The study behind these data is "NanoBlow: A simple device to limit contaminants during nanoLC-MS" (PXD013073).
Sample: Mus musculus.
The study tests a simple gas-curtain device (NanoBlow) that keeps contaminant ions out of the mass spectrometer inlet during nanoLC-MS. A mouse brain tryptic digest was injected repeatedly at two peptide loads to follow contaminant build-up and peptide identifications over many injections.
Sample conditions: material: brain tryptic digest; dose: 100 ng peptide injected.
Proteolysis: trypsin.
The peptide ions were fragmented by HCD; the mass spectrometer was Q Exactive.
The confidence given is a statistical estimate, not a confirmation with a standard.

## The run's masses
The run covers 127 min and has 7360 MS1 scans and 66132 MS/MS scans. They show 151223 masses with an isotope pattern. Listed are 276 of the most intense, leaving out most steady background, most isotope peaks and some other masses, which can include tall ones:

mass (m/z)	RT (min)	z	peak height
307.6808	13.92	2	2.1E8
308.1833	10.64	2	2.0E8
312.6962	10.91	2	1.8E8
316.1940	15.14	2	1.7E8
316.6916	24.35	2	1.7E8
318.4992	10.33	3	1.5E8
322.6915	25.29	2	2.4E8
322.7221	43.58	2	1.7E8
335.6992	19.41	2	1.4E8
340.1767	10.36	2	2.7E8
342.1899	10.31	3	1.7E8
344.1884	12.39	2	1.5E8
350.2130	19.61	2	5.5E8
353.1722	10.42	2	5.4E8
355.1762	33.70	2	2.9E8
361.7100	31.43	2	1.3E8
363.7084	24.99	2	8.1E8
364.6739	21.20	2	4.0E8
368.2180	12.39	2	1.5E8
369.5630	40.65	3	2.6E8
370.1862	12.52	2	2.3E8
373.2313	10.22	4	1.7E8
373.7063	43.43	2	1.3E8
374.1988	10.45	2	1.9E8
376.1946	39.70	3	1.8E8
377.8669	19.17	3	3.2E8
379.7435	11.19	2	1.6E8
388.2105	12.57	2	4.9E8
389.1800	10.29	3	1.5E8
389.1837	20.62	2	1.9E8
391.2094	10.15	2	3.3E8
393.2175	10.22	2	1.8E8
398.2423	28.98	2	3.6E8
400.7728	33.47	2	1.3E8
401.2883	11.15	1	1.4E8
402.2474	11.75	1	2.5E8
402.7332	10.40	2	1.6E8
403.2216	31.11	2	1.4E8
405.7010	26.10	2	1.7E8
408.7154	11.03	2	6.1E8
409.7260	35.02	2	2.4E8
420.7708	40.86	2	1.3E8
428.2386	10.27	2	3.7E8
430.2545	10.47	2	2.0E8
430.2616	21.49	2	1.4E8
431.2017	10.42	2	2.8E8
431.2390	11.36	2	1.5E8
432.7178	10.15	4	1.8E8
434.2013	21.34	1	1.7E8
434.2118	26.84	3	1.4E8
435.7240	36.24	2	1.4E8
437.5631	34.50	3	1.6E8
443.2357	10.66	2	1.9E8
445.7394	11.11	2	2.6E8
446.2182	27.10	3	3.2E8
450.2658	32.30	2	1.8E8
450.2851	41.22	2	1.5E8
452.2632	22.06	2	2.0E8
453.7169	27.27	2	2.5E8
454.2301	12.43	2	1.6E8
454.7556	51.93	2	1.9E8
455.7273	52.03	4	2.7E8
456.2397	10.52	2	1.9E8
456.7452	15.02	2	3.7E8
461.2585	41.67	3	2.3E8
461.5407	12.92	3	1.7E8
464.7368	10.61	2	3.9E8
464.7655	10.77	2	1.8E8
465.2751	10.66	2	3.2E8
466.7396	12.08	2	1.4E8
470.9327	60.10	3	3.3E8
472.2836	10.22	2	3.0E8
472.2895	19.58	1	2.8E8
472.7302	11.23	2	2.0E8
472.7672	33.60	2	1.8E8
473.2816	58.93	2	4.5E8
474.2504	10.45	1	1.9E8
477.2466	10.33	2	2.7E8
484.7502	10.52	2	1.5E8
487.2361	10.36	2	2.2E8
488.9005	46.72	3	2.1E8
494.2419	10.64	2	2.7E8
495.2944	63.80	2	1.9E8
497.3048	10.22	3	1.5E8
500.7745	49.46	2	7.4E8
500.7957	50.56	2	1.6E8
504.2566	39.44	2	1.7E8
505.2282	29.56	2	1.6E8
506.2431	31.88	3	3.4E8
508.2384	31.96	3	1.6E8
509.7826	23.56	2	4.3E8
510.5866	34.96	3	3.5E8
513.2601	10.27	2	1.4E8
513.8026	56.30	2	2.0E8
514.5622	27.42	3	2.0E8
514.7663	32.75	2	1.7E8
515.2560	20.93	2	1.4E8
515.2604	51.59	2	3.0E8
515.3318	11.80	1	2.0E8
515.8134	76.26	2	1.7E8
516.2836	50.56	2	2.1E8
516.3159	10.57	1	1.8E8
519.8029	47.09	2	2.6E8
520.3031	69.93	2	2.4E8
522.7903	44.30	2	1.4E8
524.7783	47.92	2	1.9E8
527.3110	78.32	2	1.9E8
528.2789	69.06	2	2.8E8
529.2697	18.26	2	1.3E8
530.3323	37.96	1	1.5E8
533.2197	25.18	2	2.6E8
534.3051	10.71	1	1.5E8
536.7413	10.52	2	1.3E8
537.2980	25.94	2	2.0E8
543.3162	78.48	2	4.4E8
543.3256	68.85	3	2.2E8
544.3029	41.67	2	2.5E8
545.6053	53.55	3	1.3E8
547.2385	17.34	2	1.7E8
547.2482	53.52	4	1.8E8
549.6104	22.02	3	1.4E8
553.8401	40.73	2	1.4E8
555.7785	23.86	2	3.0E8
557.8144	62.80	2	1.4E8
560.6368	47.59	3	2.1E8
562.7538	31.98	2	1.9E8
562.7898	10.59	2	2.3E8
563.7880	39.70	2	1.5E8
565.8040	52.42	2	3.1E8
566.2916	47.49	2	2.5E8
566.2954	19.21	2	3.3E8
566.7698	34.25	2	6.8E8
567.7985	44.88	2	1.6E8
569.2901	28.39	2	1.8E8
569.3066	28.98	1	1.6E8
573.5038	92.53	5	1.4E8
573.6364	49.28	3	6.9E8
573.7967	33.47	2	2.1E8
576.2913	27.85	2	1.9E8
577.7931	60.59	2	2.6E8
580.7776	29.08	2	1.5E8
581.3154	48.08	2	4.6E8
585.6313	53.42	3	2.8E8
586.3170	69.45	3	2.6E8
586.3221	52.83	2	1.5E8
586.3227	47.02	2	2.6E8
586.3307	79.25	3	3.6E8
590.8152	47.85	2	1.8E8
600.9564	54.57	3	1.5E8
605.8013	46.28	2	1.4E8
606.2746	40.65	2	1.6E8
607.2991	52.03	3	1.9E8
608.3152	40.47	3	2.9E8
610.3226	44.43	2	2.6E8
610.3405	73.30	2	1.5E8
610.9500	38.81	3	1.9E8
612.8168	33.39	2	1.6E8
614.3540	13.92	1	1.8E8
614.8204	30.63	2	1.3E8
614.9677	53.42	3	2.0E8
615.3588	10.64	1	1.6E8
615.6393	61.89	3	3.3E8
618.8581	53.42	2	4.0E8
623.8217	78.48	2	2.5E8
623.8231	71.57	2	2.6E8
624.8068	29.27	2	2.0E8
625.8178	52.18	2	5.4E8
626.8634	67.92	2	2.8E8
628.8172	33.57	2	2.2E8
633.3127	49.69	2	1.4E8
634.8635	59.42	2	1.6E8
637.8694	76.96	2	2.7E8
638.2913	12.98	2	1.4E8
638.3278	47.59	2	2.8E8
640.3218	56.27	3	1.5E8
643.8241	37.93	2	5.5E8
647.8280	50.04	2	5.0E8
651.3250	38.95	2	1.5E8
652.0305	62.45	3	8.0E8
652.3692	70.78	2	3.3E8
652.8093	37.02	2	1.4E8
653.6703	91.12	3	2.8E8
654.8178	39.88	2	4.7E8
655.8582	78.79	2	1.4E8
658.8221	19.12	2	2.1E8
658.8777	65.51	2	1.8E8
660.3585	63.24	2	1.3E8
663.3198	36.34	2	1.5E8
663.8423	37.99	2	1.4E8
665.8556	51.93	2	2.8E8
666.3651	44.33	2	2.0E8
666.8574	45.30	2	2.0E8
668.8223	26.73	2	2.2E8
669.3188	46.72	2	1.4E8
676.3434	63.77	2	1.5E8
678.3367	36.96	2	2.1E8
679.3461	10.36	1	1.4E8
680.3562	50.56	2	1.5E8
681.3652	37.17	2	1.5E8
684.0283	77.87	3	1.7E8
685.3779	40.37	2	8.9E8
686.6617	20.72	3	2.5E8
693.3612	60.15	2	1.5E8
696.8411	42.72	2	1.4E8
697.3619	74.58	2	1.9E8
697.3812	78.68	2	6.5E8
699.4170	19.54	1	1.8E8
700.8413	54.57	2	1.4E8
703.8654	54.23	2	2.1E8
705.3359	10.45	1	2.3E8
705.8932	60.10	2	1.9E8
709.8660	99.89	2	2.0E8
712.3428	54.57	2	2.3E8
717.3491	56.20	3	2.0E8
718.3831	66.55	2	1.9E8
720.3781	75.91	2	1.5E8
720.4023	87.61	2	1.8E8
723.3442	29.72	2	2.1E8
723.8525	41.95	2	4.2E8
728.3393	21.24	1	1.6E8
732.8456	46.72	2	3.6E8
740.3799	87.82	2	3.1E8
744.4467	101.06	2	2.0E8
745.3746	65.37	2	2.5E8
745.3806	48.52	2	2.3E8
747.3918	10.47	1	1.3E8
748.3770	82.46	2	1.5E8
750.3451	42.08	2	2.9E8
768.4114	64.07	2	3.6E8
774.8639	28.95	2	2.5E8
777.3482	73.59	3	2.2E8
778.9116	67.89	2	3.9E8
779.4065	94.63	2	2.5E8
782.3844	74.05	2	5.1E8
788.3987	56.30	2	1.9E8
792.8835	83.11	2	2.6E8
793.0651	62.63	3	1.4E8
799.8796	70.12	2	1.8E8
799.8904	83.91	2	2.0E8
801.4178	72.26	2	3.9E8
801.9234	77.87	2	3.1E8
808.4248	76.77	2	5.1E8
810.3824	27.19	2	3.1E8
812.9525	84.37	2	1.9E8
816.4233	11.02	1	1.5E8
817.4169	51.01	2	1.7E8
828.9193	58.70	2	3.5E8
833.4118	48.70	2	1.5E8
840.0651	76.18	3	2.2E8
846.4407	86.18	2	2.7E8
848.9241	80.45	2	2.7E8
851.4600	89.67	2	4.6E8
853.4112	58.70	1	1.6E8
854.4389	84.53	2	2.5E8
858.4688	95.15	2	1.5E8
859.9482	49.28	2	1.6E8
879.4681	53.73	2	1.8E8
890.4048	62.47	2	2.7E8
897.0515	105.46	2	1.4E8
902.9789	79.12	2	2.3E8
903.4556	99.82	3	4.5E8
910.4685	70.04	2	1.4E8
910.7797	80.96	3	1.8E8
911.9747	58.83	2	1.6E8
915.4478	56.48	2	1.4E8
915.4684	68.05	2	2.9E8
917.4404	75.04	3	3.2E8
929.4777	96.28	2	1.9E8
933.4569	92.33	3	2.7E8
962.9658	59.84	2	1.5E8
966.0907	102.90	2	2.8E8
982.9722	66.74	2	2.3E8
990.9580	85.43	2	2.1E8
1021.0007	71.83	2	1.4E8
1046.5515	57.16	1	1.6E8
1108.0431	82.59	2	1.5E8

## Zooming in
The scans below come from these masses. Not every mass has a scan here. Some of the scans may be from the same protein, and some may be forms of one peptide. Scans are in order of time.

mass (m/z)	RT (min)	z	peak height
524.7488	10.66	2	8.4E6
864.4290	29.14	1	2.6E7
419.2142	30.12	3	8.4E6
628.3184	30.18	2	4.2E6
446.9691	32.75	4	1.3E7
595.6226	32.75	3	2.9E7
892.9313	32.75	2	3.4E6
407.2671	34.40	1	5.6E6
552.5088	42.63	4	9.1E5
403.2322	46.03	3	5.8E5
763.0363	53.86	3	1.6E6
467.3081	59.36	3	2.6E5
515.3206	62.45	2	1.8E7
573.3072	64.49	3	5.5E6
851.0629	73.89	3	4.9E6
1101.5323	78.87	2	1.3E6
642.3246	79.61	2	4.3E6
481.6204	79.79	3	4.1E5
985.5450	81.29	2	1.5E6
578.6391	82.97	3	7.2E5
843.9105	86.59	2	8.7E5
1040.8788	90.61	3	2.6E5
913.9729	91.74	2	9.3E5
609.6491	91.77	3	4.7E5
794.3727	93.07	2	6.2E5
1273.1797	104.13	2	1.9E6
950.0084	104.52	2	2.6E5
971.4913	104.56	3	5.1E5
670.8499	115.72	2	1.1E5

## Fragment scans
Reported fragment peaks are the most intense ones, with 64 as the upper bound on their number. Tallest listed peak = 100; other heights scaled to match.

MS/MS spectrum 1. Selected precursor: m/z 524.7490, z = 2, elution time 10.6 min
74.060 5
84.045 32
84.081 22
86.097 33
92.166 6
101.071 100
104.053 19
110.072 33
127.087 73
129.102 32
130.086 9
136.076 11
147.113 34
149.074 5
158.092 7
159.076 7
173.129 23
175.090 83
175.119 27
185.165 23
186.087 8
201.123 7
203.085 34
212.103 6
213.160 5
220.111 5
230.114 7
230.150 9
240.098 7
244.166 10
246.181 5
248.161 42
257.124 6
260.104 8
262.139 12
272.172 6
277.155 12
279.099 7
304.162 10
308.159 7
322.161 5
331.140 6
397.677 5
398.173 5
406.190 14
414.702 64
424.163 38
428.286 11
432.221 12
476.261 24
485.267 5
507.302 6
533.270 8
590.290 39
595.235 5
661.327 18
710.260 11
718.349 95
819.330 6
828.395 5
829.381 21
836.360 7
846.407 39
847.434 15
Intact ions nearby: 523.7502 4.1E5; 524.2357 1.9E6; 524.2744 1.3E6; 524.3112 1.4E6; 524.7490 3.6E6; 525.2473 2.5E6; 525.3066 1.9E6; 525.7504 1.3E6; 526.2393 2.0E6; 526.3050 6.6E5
Peaks accounted for:
* 175.12 = y1
* 304.16 = y2
* 432.22 = y3
* 533.27 = y4
* 590.29 = y5
* 661.33 = y6
* 718.35 = y7
* 846.41 = y8
* 203.09 = b2
* 331.14 = b3
* 158.09 = y1-NH3
* 322.16 = y6-H2O++
* 828.40 = y8-H2O
* 829.38 = y8-NH3
* 414.70 = y8-H2O++
* 175.09 = a2
* 186.09 = internal GAG
* 212.10 = internal AGT-H2O
* 230.11 = internal AGT
* 257.12 = internal QGA
* 74.06 = immonium T
* 84.05 = immonium E-H2O
* 101.07 = immonium Q
* 104.05 = immonium M
Proposed sequence: AMQGAGTQER [high]

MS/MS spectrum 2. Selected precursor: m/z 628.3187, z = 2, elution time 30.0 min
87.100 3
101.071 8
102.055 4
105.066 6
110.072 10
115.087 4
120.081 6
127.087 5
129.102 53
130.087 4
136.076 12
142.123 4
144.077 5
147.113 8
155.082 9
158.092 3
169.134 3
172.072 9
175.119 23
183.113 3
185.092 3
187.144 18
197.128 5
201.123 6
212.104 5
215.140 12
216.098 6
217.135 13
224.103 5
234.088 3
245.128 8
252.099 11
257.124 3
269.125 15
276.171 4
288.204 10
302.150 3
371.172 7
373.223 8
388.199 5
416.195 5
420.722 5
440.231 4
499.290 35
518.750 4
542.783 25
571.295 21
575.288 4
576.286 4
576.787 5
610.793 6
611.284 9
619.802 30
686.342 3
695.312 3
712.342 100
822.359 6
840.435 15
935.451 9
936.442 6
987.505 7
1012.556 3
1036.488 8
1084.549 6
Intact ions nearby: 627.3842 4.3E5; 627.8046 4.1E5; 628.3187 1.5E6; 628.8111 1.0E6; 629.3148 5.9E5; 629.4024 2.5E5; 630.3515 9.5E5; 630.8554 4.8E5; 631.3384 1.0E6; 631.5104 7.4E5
Peaks accounted for:
* 175.12 = y1
* 712.34 = y5
* 840.44 = y6
* 420.72 = y6++
* 987.51 = y7
* 1084.55 = y8
* 542.78 = y8++
* 571.30 = y9++
* 172.07 = b2
* 269.13 = b3
* 416.20 = b4
* 158.09 = y1-NH3
* 695.31 = y5-NH3
* 252.10 = b3-NH3
* 144.08 = a2
* 388.20 = a4
* 619.80 = p-NH3++
* 127.09 = internal GP-CO
* 155.08 = internal GP
* 212.10 = internal PN
* 217.14 = internal PF-CO
* 245.13 = internal PF
* 276.17 = internal FK
* 302.15 = internal GPF
* 373.22 = internal PFK
* 120.08 = immonium F
* 136.08 = immonium Y
Proposed sequence: NGPFKPNYYR [high]

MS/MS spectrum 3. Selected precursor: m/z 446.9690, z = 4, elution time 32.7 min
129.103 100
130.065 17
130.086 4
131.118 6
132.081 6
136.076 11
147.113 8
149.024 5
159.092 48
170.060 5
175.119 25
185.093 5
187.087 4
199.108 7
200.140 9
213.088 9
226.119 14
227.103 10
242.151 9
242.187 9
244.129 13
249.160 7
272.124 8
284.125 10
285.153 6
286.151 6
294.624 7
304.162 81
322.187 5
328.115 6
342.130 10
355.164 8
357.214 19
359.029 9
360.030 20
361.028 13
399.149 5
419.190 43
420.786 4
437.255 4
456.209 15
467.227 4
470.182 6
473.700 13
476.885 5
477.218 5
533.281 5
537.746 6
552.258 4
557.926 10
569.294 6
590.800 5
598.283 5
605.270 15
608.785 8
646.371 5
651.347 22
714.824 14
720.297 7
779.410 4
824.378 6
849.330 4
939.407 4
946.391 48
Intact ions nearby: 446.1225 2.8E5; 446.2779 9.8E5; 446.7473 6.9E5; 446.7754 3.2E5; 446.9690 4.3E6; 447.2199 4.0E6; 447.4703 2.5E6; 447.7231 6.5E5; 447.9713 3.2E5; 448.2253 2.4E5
Peaks accounted for:
* 175.12 = y1
* 304.16 = y2
* 419.19 = y3
* 605.27 = y4
* 720.30 = y5
* 946.39 = y7
* 473.70 = y7++
* 537.75 = y8++
* 608.79 = y10++
* 714.82 = y12++
* 476.89 = y12+++
* 557.93 = y14+++
* 242.19 = b2
* 357.21 = b3
* 569.29 = b5
* 285.15 = b5++
* 533.28 = b10++
* 590.80 = b11++
* 286.15 = y2-H2O
* 294.62 = y4-NH3++
* 185.09 = internal DP-CO
* 199.11 = internal PE-CO
* 200.14 = internal AK
* 213.09 = internal DP
* 227.10 = internal PE
* 244.13 = internal KD
* 284.13 = internal PDA
* 328.12 = internal DPD
* 342.13 = internal PED
* 355.16 = internal PDAA
* 399.15 = internal DPDA
* 456.21 = internal KDPD
* 159.09 = immonium W
* 477.22 = y12+++ 13C
Proposed sequence: IKDPDAAKPEDWDER [high]

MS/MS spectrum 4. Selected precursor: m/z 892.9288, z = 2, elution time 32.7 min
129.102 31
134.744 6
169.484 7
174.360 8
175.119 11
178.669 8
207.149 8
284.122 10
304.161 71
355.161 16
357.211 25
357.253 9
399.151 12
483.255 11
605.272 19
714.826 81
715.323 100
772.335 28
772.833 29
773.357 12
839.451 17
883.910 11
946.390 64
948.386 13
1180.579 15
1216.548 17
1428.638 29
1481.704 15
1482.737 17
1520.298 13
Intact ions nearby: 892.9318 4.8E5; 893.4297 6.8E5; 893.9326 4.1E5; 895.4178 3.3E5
The same neutral mass as scan 3, in a different charge state and at about the same time. The peaks in common include scan 3's b3, y1, y2, y4, y7 and y12++.
Peaks accounted for:
* 175.12 = y1
* 304.16 = y2
* 605.27 = y4
* 946.39 = y7
* 1216.55 = y10
* 1428.64 = y12
* 714.83 = y12++
* 772.34 = y13++
* 357.21 = b3
* 839.45 = b8
* 1180.58 = b11
* 1481.70 = b13
* 883.91 = p-H2O++
* 284.12 = internal PDA
* 355.16 = internal PDAA
* 399.15 = internal DPDA
* 483.26 = internal PDAAK
* 715.32 = y12++ 13C
* 772.83 = y13++ 13C
Proposed sequence: IKDPDAAKPEDWDER [high]

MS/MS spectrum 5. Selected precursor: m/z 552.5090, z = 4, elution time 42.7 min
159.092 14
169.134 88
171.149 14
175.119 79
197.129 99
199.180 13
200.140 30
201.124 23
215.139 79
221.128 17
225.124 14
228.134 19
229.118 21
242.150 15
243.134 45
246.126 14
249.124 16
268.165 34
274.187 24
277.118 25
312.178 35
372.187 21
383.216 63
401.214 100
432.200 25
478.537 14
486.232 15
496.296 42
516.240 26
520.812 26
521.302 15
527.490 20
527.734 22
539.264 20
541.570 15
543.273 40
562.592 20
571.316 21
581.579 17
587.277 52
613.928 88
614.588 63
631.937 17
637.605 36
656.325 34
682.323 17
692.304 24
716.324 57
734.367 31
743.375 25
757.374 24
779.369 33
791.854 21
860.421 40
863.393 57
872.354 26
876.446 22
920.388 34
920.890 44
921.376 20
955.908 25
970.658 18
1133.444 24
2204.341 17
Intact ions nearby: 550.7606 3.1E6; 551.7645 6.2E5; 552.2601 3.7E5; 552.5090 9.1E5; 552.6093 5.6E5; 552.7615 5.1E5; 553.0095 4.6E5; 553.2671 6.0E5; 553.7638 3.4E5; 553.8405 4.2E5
Peaks accounted for:
* 175.12 = y1
* 312.18 = y2
* 383.22 = y3
* 496.30 = y4
* 656.33 = y5
* 743.38 = y6
* 372.19 = y6++
* 1133.44 = y9
* 692.30 = y11++
* 791.85 = y13++
* 581.58 = y14+++
* 920.39 = y15++
* 613.93 = y15+++
* 955.91 = y16++
* 637.61 = y16+++
* 527.49 = y18++++
* 197.13 = b2
* 169.13 = a2
* 268.17 = internal PVA
* 920.89 = y15++ 13C
Proposed sequence: VPVAPC(cam)AQHLDC(cam)DSC(cam)LAHR at M+1 [high]

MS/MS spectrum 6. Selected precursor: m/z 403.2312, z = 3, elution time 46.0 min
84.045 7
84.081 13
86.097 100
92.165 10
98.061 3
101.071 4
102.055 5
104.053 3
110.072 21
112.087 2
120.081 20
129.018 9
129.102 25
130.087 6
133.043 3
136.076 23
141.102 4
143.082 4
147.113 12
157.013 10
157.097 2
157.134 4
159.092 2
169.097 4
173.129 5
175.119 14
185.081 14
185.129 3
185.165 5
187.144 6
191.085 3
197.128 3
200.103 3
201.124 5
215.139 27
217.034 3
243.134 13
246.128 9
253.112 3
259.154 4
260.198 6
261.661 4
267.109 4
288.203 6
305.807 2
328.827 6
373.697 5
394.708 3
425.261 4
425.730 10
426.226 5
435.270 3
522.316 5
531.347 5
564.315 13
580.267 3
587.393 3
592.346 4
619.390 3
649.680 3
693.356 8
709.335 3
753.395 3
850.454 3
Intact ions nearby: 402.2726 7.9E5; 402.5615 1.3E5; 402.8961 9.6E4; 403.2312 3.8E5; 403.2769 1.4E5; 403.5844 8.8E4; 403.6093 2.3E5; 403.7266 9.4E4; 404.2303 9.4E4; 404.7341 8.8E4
Peaks accounted for:
* 175.12 = y1
* 753.40 = y6
* 850.45 = y7
* 425.73 = y7++
* 243.13 = b2
* 215.14 = a2
* 84.05 = immonium E-H2O
* 86.10 = immonium L/I
* 101.07 = immonium Q
* 102.06 = immonium E
* 110.07 = immonium H
* 112.09 = immonium R-NH3
Proposed sequence: IELPAQLHER at M+2 [very low]

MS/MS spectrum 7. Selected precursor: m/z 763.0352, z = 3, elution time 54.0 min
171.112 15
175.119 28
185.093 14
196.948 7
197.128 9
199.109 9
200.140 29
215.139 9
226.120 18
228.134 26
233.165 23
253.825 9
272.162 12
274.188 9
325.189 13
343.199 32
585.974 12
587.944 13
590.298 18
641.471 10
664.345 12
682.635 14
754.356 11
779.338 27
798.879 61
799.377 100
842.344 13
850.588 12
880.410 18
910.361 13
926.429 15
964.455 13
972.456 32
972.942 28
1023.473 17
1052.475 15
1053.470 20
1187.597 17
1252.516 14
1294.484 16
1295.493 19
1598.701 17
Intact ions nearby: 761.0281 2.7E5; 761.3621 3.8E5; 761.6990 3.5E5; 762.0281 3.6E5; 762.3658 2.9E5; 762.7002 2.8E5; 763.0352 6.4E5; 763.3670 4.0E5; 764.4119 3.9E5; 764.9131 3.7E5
Peaks accounted for:
* 175.12 = y1
* 274.19 = y2
* 590.30 = y5
* 799.38 = y14++
* 972.94 = y17++
* 1023.47 = y18++
* 343.20 = b4
* 1598.70 = b15
* 325.19 = b4-H2O
* 272.16 = internal GIT
Proposed sequence: AGITPSYPQGSSWEHVSNN(deam)VR [low] or AGITPSYPQGSSWEHVSN(deam)NVR [very low]

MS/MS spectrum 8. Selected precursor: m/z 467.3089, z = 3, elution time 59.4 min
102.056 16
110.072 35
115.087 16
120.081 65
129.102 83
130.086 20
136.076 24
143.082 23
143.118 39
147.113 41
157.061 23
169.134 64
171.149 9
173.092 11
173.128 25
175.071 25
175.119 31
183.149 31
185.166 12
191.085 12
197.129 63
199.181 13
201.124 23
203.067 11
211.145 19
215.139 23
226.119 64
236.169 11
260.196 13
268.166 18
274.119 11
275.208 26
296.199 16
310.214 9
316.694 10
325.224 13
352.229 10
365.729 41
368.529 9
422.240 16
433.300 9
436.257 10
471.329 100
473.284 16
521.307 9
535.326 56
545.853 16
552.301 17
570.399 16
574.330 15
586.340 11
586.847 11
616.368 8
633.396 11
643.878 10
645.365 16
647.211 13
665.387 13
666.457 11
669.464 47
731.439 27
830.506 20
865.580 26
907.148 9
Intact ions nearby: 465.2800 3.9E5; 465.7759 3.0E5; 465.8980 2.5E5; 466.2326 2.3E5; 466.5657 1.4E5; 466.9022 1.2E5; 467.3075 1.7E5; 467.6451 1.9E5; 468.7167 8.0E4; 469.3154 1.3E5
Peaks accounted for:
* 147.11 = y1
* 275.21 = y2
* 471.33 = y4
* 236.17 = y4++
* 570.40 = y5
* 669.46 = y6
* 865.58 = y8
* 433.30 = y8++
* 545.85 = y10++
* 197.13 = b2
* 310.21 = b3
* 535.33 = b5
* 731.44 = b7
* 830.51 = b8
* 129.10 = y1-H2O
* 130.09 = y1-NH3
* 169.13 = a2
* 296.20 = internal PVV
* 325.22 = internal PVK
* 422.24 = internal PQPV
* 436.26 = internal PIPQ
* 521.31 = internal PQPVV
Proposed sequence: VPIPQPVVVPVKK [high]

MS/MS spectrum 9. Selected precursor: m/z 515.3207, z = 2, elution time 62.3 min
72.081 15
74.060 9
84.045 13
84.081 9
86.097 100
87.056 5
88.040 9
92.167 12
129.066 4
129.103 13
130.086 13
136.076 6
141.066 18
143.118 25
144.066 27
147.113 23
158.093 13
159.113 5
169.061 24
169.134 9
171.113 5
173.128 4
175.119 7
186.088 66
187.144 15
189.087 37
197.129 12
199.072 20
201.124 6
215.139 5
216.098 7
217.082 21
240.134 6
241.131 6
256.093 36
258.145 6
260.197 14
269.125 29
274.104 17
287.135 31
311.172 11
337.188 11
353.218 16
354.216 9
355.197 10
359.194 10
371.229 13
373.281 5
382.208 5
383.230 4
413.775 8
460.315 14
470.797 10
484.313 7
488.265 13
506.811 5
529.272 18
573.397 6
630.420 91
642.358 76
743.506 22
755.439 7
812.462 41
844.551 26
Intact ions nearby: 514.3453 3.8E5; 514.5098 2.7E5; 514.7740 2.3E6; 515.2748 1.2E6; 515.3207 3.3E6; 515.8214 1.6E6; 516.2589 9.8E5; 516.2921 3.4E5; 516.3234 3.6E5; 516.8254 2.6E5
Peaks accounted for:
* 147.11 = y1
* 260.20 = y2
* 373.28 = y3
* 460.32 = y4
* 573.40 = y5
* 630.42 = y6
* 743.51 = y7
* 844.55 = y8
* 186.09 = b2
* 287.14 = b3
* 129.10 = y1-H2O
* 130.09 = y1-NH3
* 413.78 = y8-H2O++
* 470.80 = y9-H2O++
* 169.06 = b2-NH3
* 269.13 = b3-H2O
* 382.21 = b4-H2O
* 158.09 = a2
* 506.81 = p-NH3++
* 143.12 = internal IG-CO
* 171.11 = internal IG
* 173.13 = internal IS-CO
* 187.14 = internal TI-CO
* 197.13 = internal TI-H2O
* 201.12 = internal IS
* 215.14 = internal TI
* 216.10 = internal NT
* 240.13 = internal GIS-H2O
* 258.15 = internal GIS
* 371.23 = internal IGIS
* 74.06 = immonium T
* 84.08 = immonium K-NH3
* 86.10 = immonium L/I
* 87.06 = immonium N
Proposed sequence: ANTIGISLIK [high]

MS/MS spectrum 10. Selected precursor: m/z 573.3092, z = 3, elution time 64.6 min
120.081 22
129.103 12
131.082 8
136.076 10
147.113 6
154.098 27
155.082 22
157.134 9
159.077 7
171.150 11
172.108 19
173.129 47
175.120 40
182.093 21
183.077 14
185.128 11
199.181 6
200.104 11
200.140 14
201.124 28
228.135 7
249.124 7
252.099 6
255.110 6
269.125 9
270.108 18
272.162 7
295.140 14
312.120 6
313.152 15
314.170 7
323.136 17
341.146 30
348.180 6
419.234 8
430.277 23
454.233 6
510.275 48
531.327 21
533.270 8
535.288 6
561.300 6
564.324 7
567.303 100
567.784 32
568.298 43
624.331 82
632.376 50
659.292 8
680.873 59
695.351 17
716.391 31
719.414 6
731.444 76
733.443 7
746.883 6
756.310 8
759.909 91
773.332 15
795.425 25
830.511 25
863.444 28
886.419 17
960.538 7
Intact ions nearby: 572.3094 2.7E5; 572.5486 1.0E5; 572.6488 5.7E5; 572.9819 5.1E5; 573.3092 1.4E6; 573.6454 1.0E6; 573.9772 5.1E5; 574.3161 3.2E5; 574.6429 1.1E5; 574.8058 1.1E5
Peaks accounted for:
* 175.12 = y1
* 695.35 = y5
* 348.18 = y5++
* 863.44 = y7
* 510.28 = y8++
* 567.78 = y9++
* 624.33 = y10++
* 680.87 = y11++
* 716.39 = y12++
* 759.91 = y13++
* 795.43 = y14++
* 200.10 = b2
* 182.09 = b2-H2O
* 183.08 = b2-NH3
* 269.13 = b3-H2O
* 270.11 = b3-NH3
* 341.15 = b4-NH3
* 454.23 = b5-NH3
* 419.23 = b8-H2O++
* 172.11 = a2
* 567.30 = p-H2O+++
* 131.08 = internal AS-CO
* 157.13 = internal AL-CO
* 159.08 = internal AS
* 185.13 = internal AL
* 272.16 = internal SAL
* 120.08 = immonium F
Proposed sequence: QASALIDRPAPFFER [high]

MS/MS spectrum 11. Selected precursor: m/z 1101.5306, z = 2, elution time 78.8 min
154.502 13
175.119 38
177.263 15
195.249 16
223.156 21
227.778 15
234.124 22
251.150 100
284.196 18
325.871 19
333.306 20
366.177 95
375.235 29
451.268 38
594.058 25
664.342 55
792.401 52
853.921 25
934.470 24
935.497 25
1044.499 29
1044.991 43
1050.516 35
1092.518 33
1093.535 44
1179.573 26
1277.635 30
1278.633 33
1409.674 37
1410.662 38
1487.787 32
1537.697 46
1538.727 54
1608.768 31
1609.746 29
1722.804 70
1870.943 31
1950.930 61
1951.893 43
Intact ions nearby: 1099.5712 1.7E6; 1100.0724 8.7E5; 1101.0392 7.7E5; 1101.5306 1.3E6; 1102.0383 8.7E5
Peaks accounted for:
* 175.12 = y1
* 375.24 = y3
* 935.50 = y8
* 1050.52 = y9
* 1179.57 = y10
* 1278.63 = y11
* 1409.67 = y12
* 1608.77 = y14
* 1722.80 = y15
* 1950.93 = y17
* 1044.50 = y18++
* 251.15 = b2
* 366.18 = b3
* 664.34 = b6
* 792.40 = b7
* 223.16 = a2
* 1092.52 = p-NH3++
Proposed sequence: LHDINAQMVEDQGFLDSLR at M+1 [fairly high]

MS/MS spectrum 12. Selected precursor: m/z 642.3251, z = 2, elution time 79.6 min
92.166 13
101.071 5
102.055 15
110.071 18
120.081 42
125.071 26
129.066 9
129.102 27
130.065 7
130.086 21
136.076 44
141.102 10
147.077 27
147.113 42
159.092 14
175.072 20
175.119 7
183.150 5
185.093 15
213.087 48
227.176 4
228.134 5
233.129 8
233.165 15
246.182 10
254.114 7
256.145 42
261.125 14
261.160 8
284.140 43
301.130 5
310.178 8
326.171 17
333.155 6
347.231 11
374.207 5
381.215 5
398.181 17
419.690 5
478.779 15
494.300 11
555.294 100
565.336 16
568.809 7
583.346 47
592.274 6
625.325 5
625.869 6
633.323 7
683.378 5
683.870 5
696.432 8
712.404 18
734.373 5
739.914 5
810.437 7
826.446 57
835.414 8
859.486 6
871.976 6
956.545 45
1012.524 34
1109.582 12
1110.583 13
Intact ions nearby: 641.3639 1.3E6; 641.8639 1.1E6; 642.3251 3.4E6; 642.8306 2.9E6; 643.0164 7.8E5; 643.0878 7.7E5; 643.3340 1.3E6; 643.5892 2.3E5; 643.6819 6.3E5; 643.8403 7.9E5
Peaks accounted for:
* 147.11 = y1
* 246.18 = y2
* 347.23 = y3
* 494.30 = y4
* 565.34 = y5
* 712.40 = y6
* 826.45 = y7
* 1012.52 = y8
* 1109.58 = y9
* 555.29 = y9++
* 175.07 = b2
* 129.10 = y1-H2O
* 130.09 = y1-NH3
* 254.11 = b3-H2O
* 147.08 = a2
* 633.32 = p-H2O++
* 185.09 = internal SP
* 256.15 = internal PW-CO
* 284.14 = internal PW
* 301.13 = internal WN
* 333.16 = internal NFA
* 398.18 = internal PWN
* 120.08 = immonium F
* 159.09 = immonium W
* 1110.58 = y9 13C
Proposed sequence: SSPWNFAFTVK [high]
Likely also present: DPIPYLPPLEK [z=2] - b2 213.09, b3 326.17, y5 583.35, y6 696.43, y8 956.55

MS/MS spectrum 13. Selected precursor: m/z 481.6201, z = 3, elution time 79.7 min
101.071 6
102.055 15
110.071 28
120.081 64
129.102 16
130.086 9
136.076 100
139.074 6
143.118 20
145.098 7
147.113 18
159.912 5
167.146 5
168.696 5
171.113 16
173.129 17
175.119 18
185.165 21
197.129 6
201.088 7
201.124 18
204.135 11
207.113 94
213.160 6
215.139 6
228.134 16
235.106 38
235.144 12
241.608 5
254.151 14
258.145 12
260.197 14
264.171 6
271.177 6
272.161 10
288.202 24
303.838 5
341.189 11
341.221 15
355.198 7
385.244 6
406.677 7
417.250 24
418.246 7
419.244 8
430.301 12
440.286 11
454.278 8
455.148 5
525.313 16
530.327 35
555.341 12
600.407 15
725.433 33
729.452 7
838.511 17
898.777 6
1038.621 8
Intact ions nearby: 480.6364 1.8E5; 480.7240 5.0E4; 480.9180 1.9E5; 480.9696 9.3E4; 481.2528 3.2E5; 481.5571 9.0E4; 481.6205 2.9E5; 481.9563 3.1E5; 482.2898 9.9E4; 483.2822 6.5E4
Peaks accounted for:
* 147.11 = y1
* 204.14 = y2
* 341.19 = y3
* 454.28 = y4
* 525.31 = y5
* 725.43 = y7
* 838.51 = y8
* 1038.62 = y10
* 555.34 = y11++
* 235.11 = b2
* 129.10 = y1-H2O
* 130.09 = y1-NH3
* 207.11 = a2
* 143.12 = internal VA-CO
* 171.11 = internal VA
* 173.13 = internal SL-CO
* 197.13 = internal LT-H2O
* 201.12 = internal SL
* 215.14 = internal LT
* 254.15 = internal ASL-H2O
* 258.15 = internal VAS
* 272.16 = internal ASL
* 385.24 = internal ASLL
* 110.07 = immonium H
* 136.08 = immonium Y
Proposed sequence: AYVASLLTVALHGK [high]
Likely also present: IVQVVTAEAVAVLK [z=3] - b2 213.16, y2 260.20, b3 341.22, y4 430.30, b4 440.29, y6 600.41, y7 729.45

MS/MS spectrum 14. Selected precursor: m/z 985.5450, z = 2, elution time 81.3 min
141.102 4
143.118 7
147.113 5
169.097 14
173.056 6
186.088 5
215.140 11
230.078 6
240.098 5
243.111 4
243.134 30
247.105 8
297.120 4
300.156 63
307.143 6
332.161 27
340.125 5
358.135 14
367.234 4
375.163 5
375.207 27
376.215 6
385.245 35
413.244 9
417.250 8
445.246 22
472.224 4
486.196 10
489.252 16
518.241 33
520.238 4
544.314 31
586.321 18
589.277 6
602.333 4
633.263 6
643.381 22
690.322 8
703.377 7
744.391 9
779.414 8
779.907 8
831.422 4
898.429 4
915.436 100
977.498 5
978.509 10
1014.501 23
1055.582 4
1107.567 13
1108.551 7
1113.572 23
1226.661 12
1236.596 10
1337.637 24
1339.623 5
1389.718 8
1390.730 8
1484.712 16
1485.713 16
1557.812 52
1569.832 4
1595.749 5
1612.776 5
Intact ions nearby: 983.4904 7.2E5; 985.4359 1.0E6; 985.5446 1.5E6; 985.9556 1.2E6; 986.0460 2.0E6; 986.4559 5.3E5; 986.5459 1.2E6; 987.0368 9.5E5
Peaks accounted for:
* 147.11 = y1
* 307.14 = y2
* 518.24 = y4
* 589.28 = y5
* 690.32 = y6
* 915.44 = y8
* 1014.50 = y9
* 1113.57 = y10
* 1226.66 = y11
* 1389.72 = y12
* 1557.81 = y14
* 779.41 = y14++
* 243.13 = b2
* 300.16 = b3
* 413.24 = b4
* 744.39 = b7
* 215.14 = a2
* 385.25 = a4
* 141.10 = internal PA-CO
* 169.10 = internal PA
* 332.16 = internal PAY
* 445.25 = internal IPAY
* 544.31 = internal PAYIV
* 643.38 = internal PAYIVV
* 1390.73 = y12 13C
Proposed sequence: LEGIPAYIVVPQTAPNC(cam)K [fairly high]
Likely also present: DGGQQFTEEFQTLNPMK [z=2] - b2 173.06, b3 230.08, b4 358.14, y3 375.21, b5 486.20, y4 489.25, y5 602.33, b6 633.26, y6 703.38, y8 978.51, y10 1236.60, y11 1337.64, y12 1484.71, y13 1612.78

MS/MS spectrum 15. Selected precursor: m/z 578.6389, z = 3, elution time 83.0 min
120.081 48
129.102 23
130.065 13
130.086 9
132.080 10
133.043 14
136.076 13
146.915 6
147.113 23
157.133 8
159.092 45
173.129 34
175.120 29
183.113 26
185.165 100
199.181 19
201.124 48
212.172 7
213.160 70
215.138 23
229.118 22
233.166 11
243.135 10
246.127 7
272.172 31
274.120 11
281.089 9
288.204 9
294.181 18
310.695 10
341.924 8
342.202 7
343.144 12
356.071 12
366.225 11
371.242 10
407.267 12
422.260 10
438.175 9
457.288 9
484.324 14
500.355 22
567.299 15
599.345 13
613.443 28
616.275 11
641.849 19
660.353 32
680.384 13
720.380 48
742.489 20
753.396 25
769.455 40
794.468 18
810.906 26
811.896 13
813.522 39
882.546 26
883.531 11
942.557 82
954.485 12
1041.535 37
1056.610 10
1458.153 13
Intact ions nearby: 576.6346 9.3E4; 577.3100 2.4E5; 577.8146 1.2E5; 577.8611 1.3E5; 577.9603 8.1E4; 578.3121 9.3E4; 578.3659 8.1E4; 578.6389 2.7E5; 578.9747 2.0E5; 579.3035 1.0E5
Peaks accounted for:
* 175.12 = y1
* 272.17 = y2
* 371.24 = y3
* 484.32 = y4
* 599.35 = y5
* 769.46 = y7
* 882.55 = y8
* 660.35 = y12++
* 753.40 = y13++
* 810.91 = y14++
* 229.12 = b2
* 201.12 = a2
* 438.18 = internal GNEH
* 159.09 = immonium W
Proposed sequence: LDWGNEHLGLDLVPR [high]
Likely also present: VLEAELLVLR [z=2] - b2 213.16, y2 288.20, b3 342.20, y4 500.36, y5 613.44, y7 813.52, y8 942.56

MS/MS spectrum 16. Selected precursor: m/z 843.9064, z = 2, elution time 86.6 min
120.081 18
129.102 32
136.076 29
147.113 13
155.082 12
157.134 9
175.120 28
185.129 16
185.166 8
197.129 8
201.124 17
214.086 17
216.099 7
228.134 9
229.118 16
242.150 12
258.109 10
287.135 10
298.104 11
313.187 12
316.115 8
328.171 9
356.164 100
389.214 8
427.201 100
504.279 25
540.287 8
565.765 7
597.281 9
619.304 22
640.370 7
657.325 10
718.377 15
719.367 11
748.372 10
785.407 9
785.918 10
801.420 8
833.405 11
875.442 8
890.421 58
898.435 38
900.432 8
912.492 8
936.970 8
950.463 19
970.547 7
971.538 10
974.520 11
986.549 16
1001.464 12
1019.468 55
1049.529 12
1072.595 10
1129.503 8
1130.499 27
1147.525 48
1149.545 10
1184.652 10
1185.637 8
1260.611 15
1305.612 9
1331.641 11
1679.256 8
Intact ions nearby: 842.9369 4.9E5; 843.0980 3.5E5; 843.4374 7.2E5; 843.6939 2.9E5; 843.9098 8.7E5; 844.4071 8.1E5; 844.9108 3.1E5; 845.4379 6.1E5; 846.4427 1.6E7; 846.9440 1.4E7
Peaks accounted for:
* 175.12 = y1
* 504.28 = y4
* 619.30 = y5
* 718.38 = y6
* 833.41 = y7
* 890.42 = y8
* 1019.47 = y9
* 1147.53 = y10
* 1260.61 = y11
* 1331.64 = y12
* 356.16 = b3
* 427.20 = b4
* 540.29 = b5
* 1001.46 = y9-H2O
* 1129.50 = y10-H2O
* 1130.50 = y10-NH3
* 657.33 = y12-H2O++
* 328.17 = a3
* 157.13 = internal IA-CO
* 185.13 = internal IA
* 201.12 = internal LD-CO
* 229.12 = internal LD
* 242.15 = internal LQ
* 258.11 = internal QE
* 313.19 = internal ALQ
Proposed sequence: C(pyrocam)VIALQEGDVDTLDR [medium]

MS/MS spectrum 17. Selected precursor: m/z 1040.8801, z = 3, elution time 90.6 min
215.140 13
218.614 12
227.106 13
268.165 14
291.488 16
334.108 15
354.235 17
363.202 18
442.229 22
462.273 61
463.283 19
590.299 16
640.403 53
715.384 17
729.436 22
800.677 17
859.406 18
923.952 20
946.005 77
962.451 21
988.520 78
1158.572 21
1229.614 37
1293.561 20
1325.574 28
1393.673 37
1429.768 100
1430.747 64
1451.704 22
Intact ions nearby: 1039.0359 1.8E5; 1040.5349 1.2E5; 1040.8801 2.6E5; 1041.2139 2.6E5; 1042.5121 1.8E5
Peaks accounted for:
* 988.52 = y9
* 1429.77 = y14
* 715.38 = y14++
* 946.01 = y19++
* 962.45 = b11
* 1158.57 = b13
* 1229.61 = b14
* 442.23 = b5-H2O
* 462.27 = internal PVAPP
Proposed sequence: LSTTGSSDGGVPVAPPPAVPSSGLPASVMTNIR at M+1 [low]

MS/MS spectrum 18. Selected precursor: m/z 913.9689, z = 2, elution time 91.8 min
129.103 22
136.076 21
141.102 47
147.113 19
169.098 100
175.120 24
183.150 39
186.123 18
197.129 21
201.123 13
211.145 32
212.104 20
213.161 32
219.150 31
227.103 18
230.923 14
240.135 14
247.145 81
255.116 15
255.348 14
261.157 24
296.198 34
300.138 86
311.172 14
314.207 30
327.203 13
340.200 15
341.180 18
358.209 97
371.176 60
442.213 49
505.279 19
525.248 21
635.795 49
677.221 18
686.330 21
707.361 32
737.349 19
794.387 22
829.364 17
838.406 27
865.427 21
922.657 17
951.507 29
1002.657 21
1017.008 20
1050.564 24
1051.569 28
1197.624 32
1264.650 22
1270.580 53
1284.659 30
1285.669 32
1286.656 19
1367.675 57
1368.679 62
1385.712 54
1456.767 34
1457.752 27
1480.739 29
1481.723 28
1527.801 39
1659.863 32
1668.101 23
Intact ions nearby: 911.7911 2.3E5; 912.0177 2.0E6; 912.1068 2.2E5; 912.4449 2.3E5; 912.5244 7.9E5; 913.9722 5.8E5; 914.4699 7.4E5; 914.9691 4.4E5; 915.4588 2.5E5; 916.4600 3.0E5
Peaks accounted for:
* 147.11 = y1
* 261.16 = y2
* 358.21 = y3
* 505.28 = y4
* 707.36 = y6
* 838.41 = y7
* 951.51 = y8
* 1050.56 = y9
* 1197.62 = y10
* 1284.66 = y11
* 1385.71 = y12
* 1456.77 = y13
* 1527.80 = y14
* 865.43 = y16++
* 169.10 = b2
* 300.14 = b3
* 371.18 = b4
* 442.21 = b5
* 129.10 = y1-H2O
* 340.20 = y3-H2O
* 341.18 = y3-NH3
* 1368.68 = y12-NH3
* 525.25 = b6-H2O
* 141.10 = a2
* 212.10 = internal PN
* 213.16 = internal VL
* 219.15 = internal FV-CO
* 247.15 = internal FV
* 1051.57 = y9 13C
* 1285.67 = y11 13C
Proposed sequence: PAMAATSFVLMTTFPNK [high]

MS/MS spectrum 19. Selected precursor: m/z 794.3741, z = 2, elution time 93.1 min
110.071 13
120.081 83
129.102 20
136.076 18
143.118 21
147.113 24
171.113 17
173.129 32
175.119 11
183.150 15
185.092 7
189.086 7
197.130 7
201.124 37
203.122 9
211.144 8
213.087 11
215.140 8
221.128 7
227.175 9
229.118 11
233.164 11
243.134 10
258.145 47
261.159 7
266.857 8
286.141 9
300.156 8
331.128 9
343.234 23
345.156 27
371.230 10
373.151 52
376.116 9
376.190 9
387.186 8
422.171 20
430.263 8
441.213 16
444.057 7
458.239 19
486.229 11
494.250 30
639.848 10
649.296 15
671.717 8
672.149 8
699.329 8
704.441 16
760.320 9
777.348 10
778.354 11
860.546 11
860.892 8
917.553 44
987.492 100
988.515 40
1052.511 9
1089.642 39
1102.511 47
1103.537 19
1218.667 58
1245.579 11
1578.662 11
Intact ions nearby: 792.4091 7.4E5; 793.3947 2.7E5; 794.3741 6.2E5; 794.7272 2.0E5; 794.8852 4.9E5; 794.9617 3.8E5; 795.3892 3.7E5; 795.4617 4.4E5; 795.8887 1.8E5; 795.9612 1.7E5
Peaks accounted for:
* 147.11 = y1
* 422.17 = y3
* 649.30 = y5
* 777.35 = y6
* 987.49 = y8
* 494.25 = y8++
* 1102.51 = y9
* 373.15 = b3
* 486.23 = b4
* 129.10 = y1-H2O
* 345.16 = a3
* 458.24 = a4
* 120.08 = immonium F
Proposed sequence: (pyro)-QNFIDPLQNLC(cam)DK [high]

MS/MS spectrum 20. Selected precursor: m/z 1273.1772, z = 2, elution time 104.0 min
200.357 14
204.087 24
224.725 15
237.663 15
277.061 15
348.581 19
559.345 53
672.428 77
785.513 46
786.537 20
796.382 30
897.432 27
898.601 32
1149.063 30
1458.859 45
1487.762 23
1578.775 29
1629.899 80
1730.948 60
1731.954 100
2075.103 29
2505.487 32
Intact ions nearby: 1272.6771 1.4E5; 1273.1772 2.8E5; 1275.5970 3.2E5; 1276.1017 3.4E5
Peaks accounted for:
* 559.35 = y5
* 672.43 = y6
* 785.51 = y7
* 898.60 = y8
* 1629.90 = y16
* 1730.95 = y17
* 796.38 = b8-H2O
* 897.43 = b9-H2O
* 1731.95 = y17 13C
Proposed sequence: VATAQDDITGDGTTSNVLIIGELLK at M+1 [low] or VATAQDDITGDGTTSN(deam)VLIIGELLK [very low]

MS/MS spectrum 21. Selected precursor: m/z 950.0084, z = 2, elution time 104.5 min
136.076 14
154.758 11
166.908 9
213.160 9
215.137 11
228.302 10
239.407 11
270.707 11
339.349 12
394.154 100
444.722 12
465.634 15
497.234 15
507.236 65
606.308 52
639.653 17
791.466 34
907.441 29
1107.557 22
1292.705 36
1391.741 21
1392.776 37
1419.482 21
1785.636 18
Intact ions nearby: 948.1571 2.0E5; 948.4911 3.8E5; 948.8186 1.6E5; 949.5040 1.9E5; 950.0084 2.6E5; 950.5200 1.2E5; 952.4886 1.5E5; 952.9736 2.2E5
Peaks accounted for: none made
Proposed sequence: no peptide assigned

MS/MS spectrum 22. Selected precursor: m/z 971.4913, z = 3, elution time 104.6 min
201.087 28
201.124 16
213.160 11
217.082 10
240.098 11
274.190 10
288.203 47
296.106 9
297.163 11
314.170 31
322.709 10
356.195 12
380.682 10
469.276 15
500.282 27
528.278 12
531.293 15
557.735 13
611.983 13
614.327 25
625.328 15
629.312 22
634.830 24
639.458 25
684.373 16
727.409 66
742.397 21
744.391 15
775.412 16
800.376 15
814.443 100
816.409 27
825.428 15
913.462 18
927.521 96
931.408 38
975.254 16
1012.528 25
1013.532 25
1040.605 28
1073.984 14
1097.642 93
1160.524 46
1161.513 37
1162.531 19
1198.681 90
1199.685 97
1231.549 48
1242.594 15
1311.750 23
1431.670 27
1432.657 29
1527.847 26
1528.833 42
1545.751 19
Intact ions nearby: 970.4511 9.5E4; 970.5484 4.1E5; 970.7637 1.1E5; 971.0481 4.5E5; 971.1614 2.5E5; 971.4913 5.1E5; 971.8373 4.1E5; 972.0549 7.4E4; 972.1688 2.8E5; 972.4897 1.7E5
Peaks accounted for:
* 288.20 = y2
* 500.28 = y4
* 614.33 = y5
* 931.41 = y8
* 1160.52 = y10
* 1231.55 = y11
* 1431.67 = y13
* 800.38 = b7
* 913.46 = b8
* 1012.53 = b9
* 634.83 = b11++
* 684.37 = b12++
* 775.41 = b14-H2O++
* 356.20 = internal VQQ
* 469.28 = internal LVQQ
* 1013.53 = b9 13C
Proposed sequence: KPSETQELVQQVLSLATQDSDNPDLR at M+1 [medium]

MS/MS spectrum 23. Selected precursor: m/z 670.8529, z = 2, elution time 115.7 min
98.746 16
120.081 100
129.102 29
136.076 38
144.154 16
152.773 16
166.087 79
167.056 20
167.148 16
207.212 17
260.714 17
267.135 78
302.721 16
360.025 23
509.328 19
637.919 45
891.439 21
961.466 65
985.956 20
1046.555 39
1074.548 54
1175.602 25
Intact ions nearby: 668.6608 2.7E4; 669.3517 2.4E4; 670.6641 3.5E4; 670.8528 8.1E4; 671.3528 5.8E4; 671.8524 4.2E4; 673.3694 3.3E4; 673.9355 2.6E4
Peaks accounted for:
* 961.47 = y7
* 1074.55 = y8
* 136.08 = immonium Y
Proposed sequence: KHLEHNYRSR at M+1 [low]

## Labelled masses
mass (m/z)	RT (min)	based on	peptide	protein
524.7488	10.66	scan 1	AMQGAGTQER	Anxa7
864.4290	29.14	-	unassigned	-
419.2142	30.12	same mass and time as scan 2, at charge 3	NGPFKPNYYR	Ahcyl1 (or a close relative)
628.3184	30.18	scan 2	NGPFKPNYYR	Ahcyl1 (or a close relative)
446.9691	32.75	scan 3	IKDPDAAKPEDWDER	Calr
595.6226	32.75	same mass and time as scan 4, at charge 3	IKDPDAAKPEDWDER	Calr
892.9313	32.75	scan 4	IKDPDAAKPEDWDER	Calr
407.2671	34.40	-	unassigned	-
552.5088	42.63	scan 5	VPVAPC(cam)AQHLDC(cam)DSC(cam)LAHR at M+1	Plxnb1
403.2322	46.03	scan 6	IELPAQLHER at M+2 (only a guess)	Dock9, if the peptide is right
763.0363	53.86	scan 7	AGITPSYPQGSSWEHVSNN(deam)VR (uncertain)	Tecpr1, if the peptide is right
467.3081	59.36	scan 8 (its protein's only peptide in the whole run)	VPIPQPVVVPVKK	Ppp2r5c (rests on one peptide)
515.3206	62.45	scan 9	ANTIGISLIK	Gpd1
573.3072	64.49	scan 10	QASALIDRPAPFFER	Epb41l1
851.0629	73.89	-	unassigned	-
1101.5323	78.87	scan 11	LHDINAQMVEDQGFLDSLR at M+1	Ap2b1
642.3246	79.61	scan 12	SSPWNFAFTVK	Epb41l1
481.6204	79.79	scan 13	AYVASLLTVALHGK	Plxnb1
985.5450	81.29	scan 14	LEGIPAYIVVPQTAPNC(cam)K	Srr
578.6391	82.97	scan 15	LDWGNEHLGLDLVPR	Dock3
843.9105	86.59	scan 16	C(pyrocam)VIALQEGDVDTLDR (uncertain)	Ctnna2, if the peptide is right
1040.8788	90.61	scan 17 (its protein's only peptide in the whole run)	LSTTGSSDGGVPVAPPPAVPSSGLPASVMTNIR at M+1 (uncertain)	Tsc22d1, if the peptide is right (rests on one peptide)
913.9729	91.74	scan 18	PAMAATSFVLMTTFPNK	Nsfl1c
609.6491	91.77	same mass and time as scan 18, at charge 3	PAMAATSFVLMTTFPNK	Nsfl1c
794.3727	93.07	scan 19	(pyro)-QNFIDPLQNLC(cam)DK	Sh3gl1
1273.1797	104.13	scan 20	VATAQDDITGDGTTSNVLIIGELLK at M+1 (uncertain)	Cct6a
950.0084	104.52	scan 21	unassigned	-
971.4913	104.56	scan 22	KPSETQELVQQVLSLATQDSDNPDLR at M+1 (uncertain)	Ap2b1, if the peptide is right
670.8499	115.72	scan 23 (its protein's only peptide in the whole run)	KHLEHNYRSR at M+1 (uncertain)	Lpgat1, if the peptide is right (rests on one peptide)

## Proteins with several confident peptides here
- Scans 5 and 13: 2 peptides of Plexin-B1 (Plxnb1, Q8CJH3). These scans cover residues 477-495 and 1619-1632 of its 2119 residues.
- Scans 10 and 12: 2 peptides of Band 4.1-like protein 1 (Epb41l1, Q9Z2H5). These scans cover residues 164-174 and 405-419 of its 879 residues.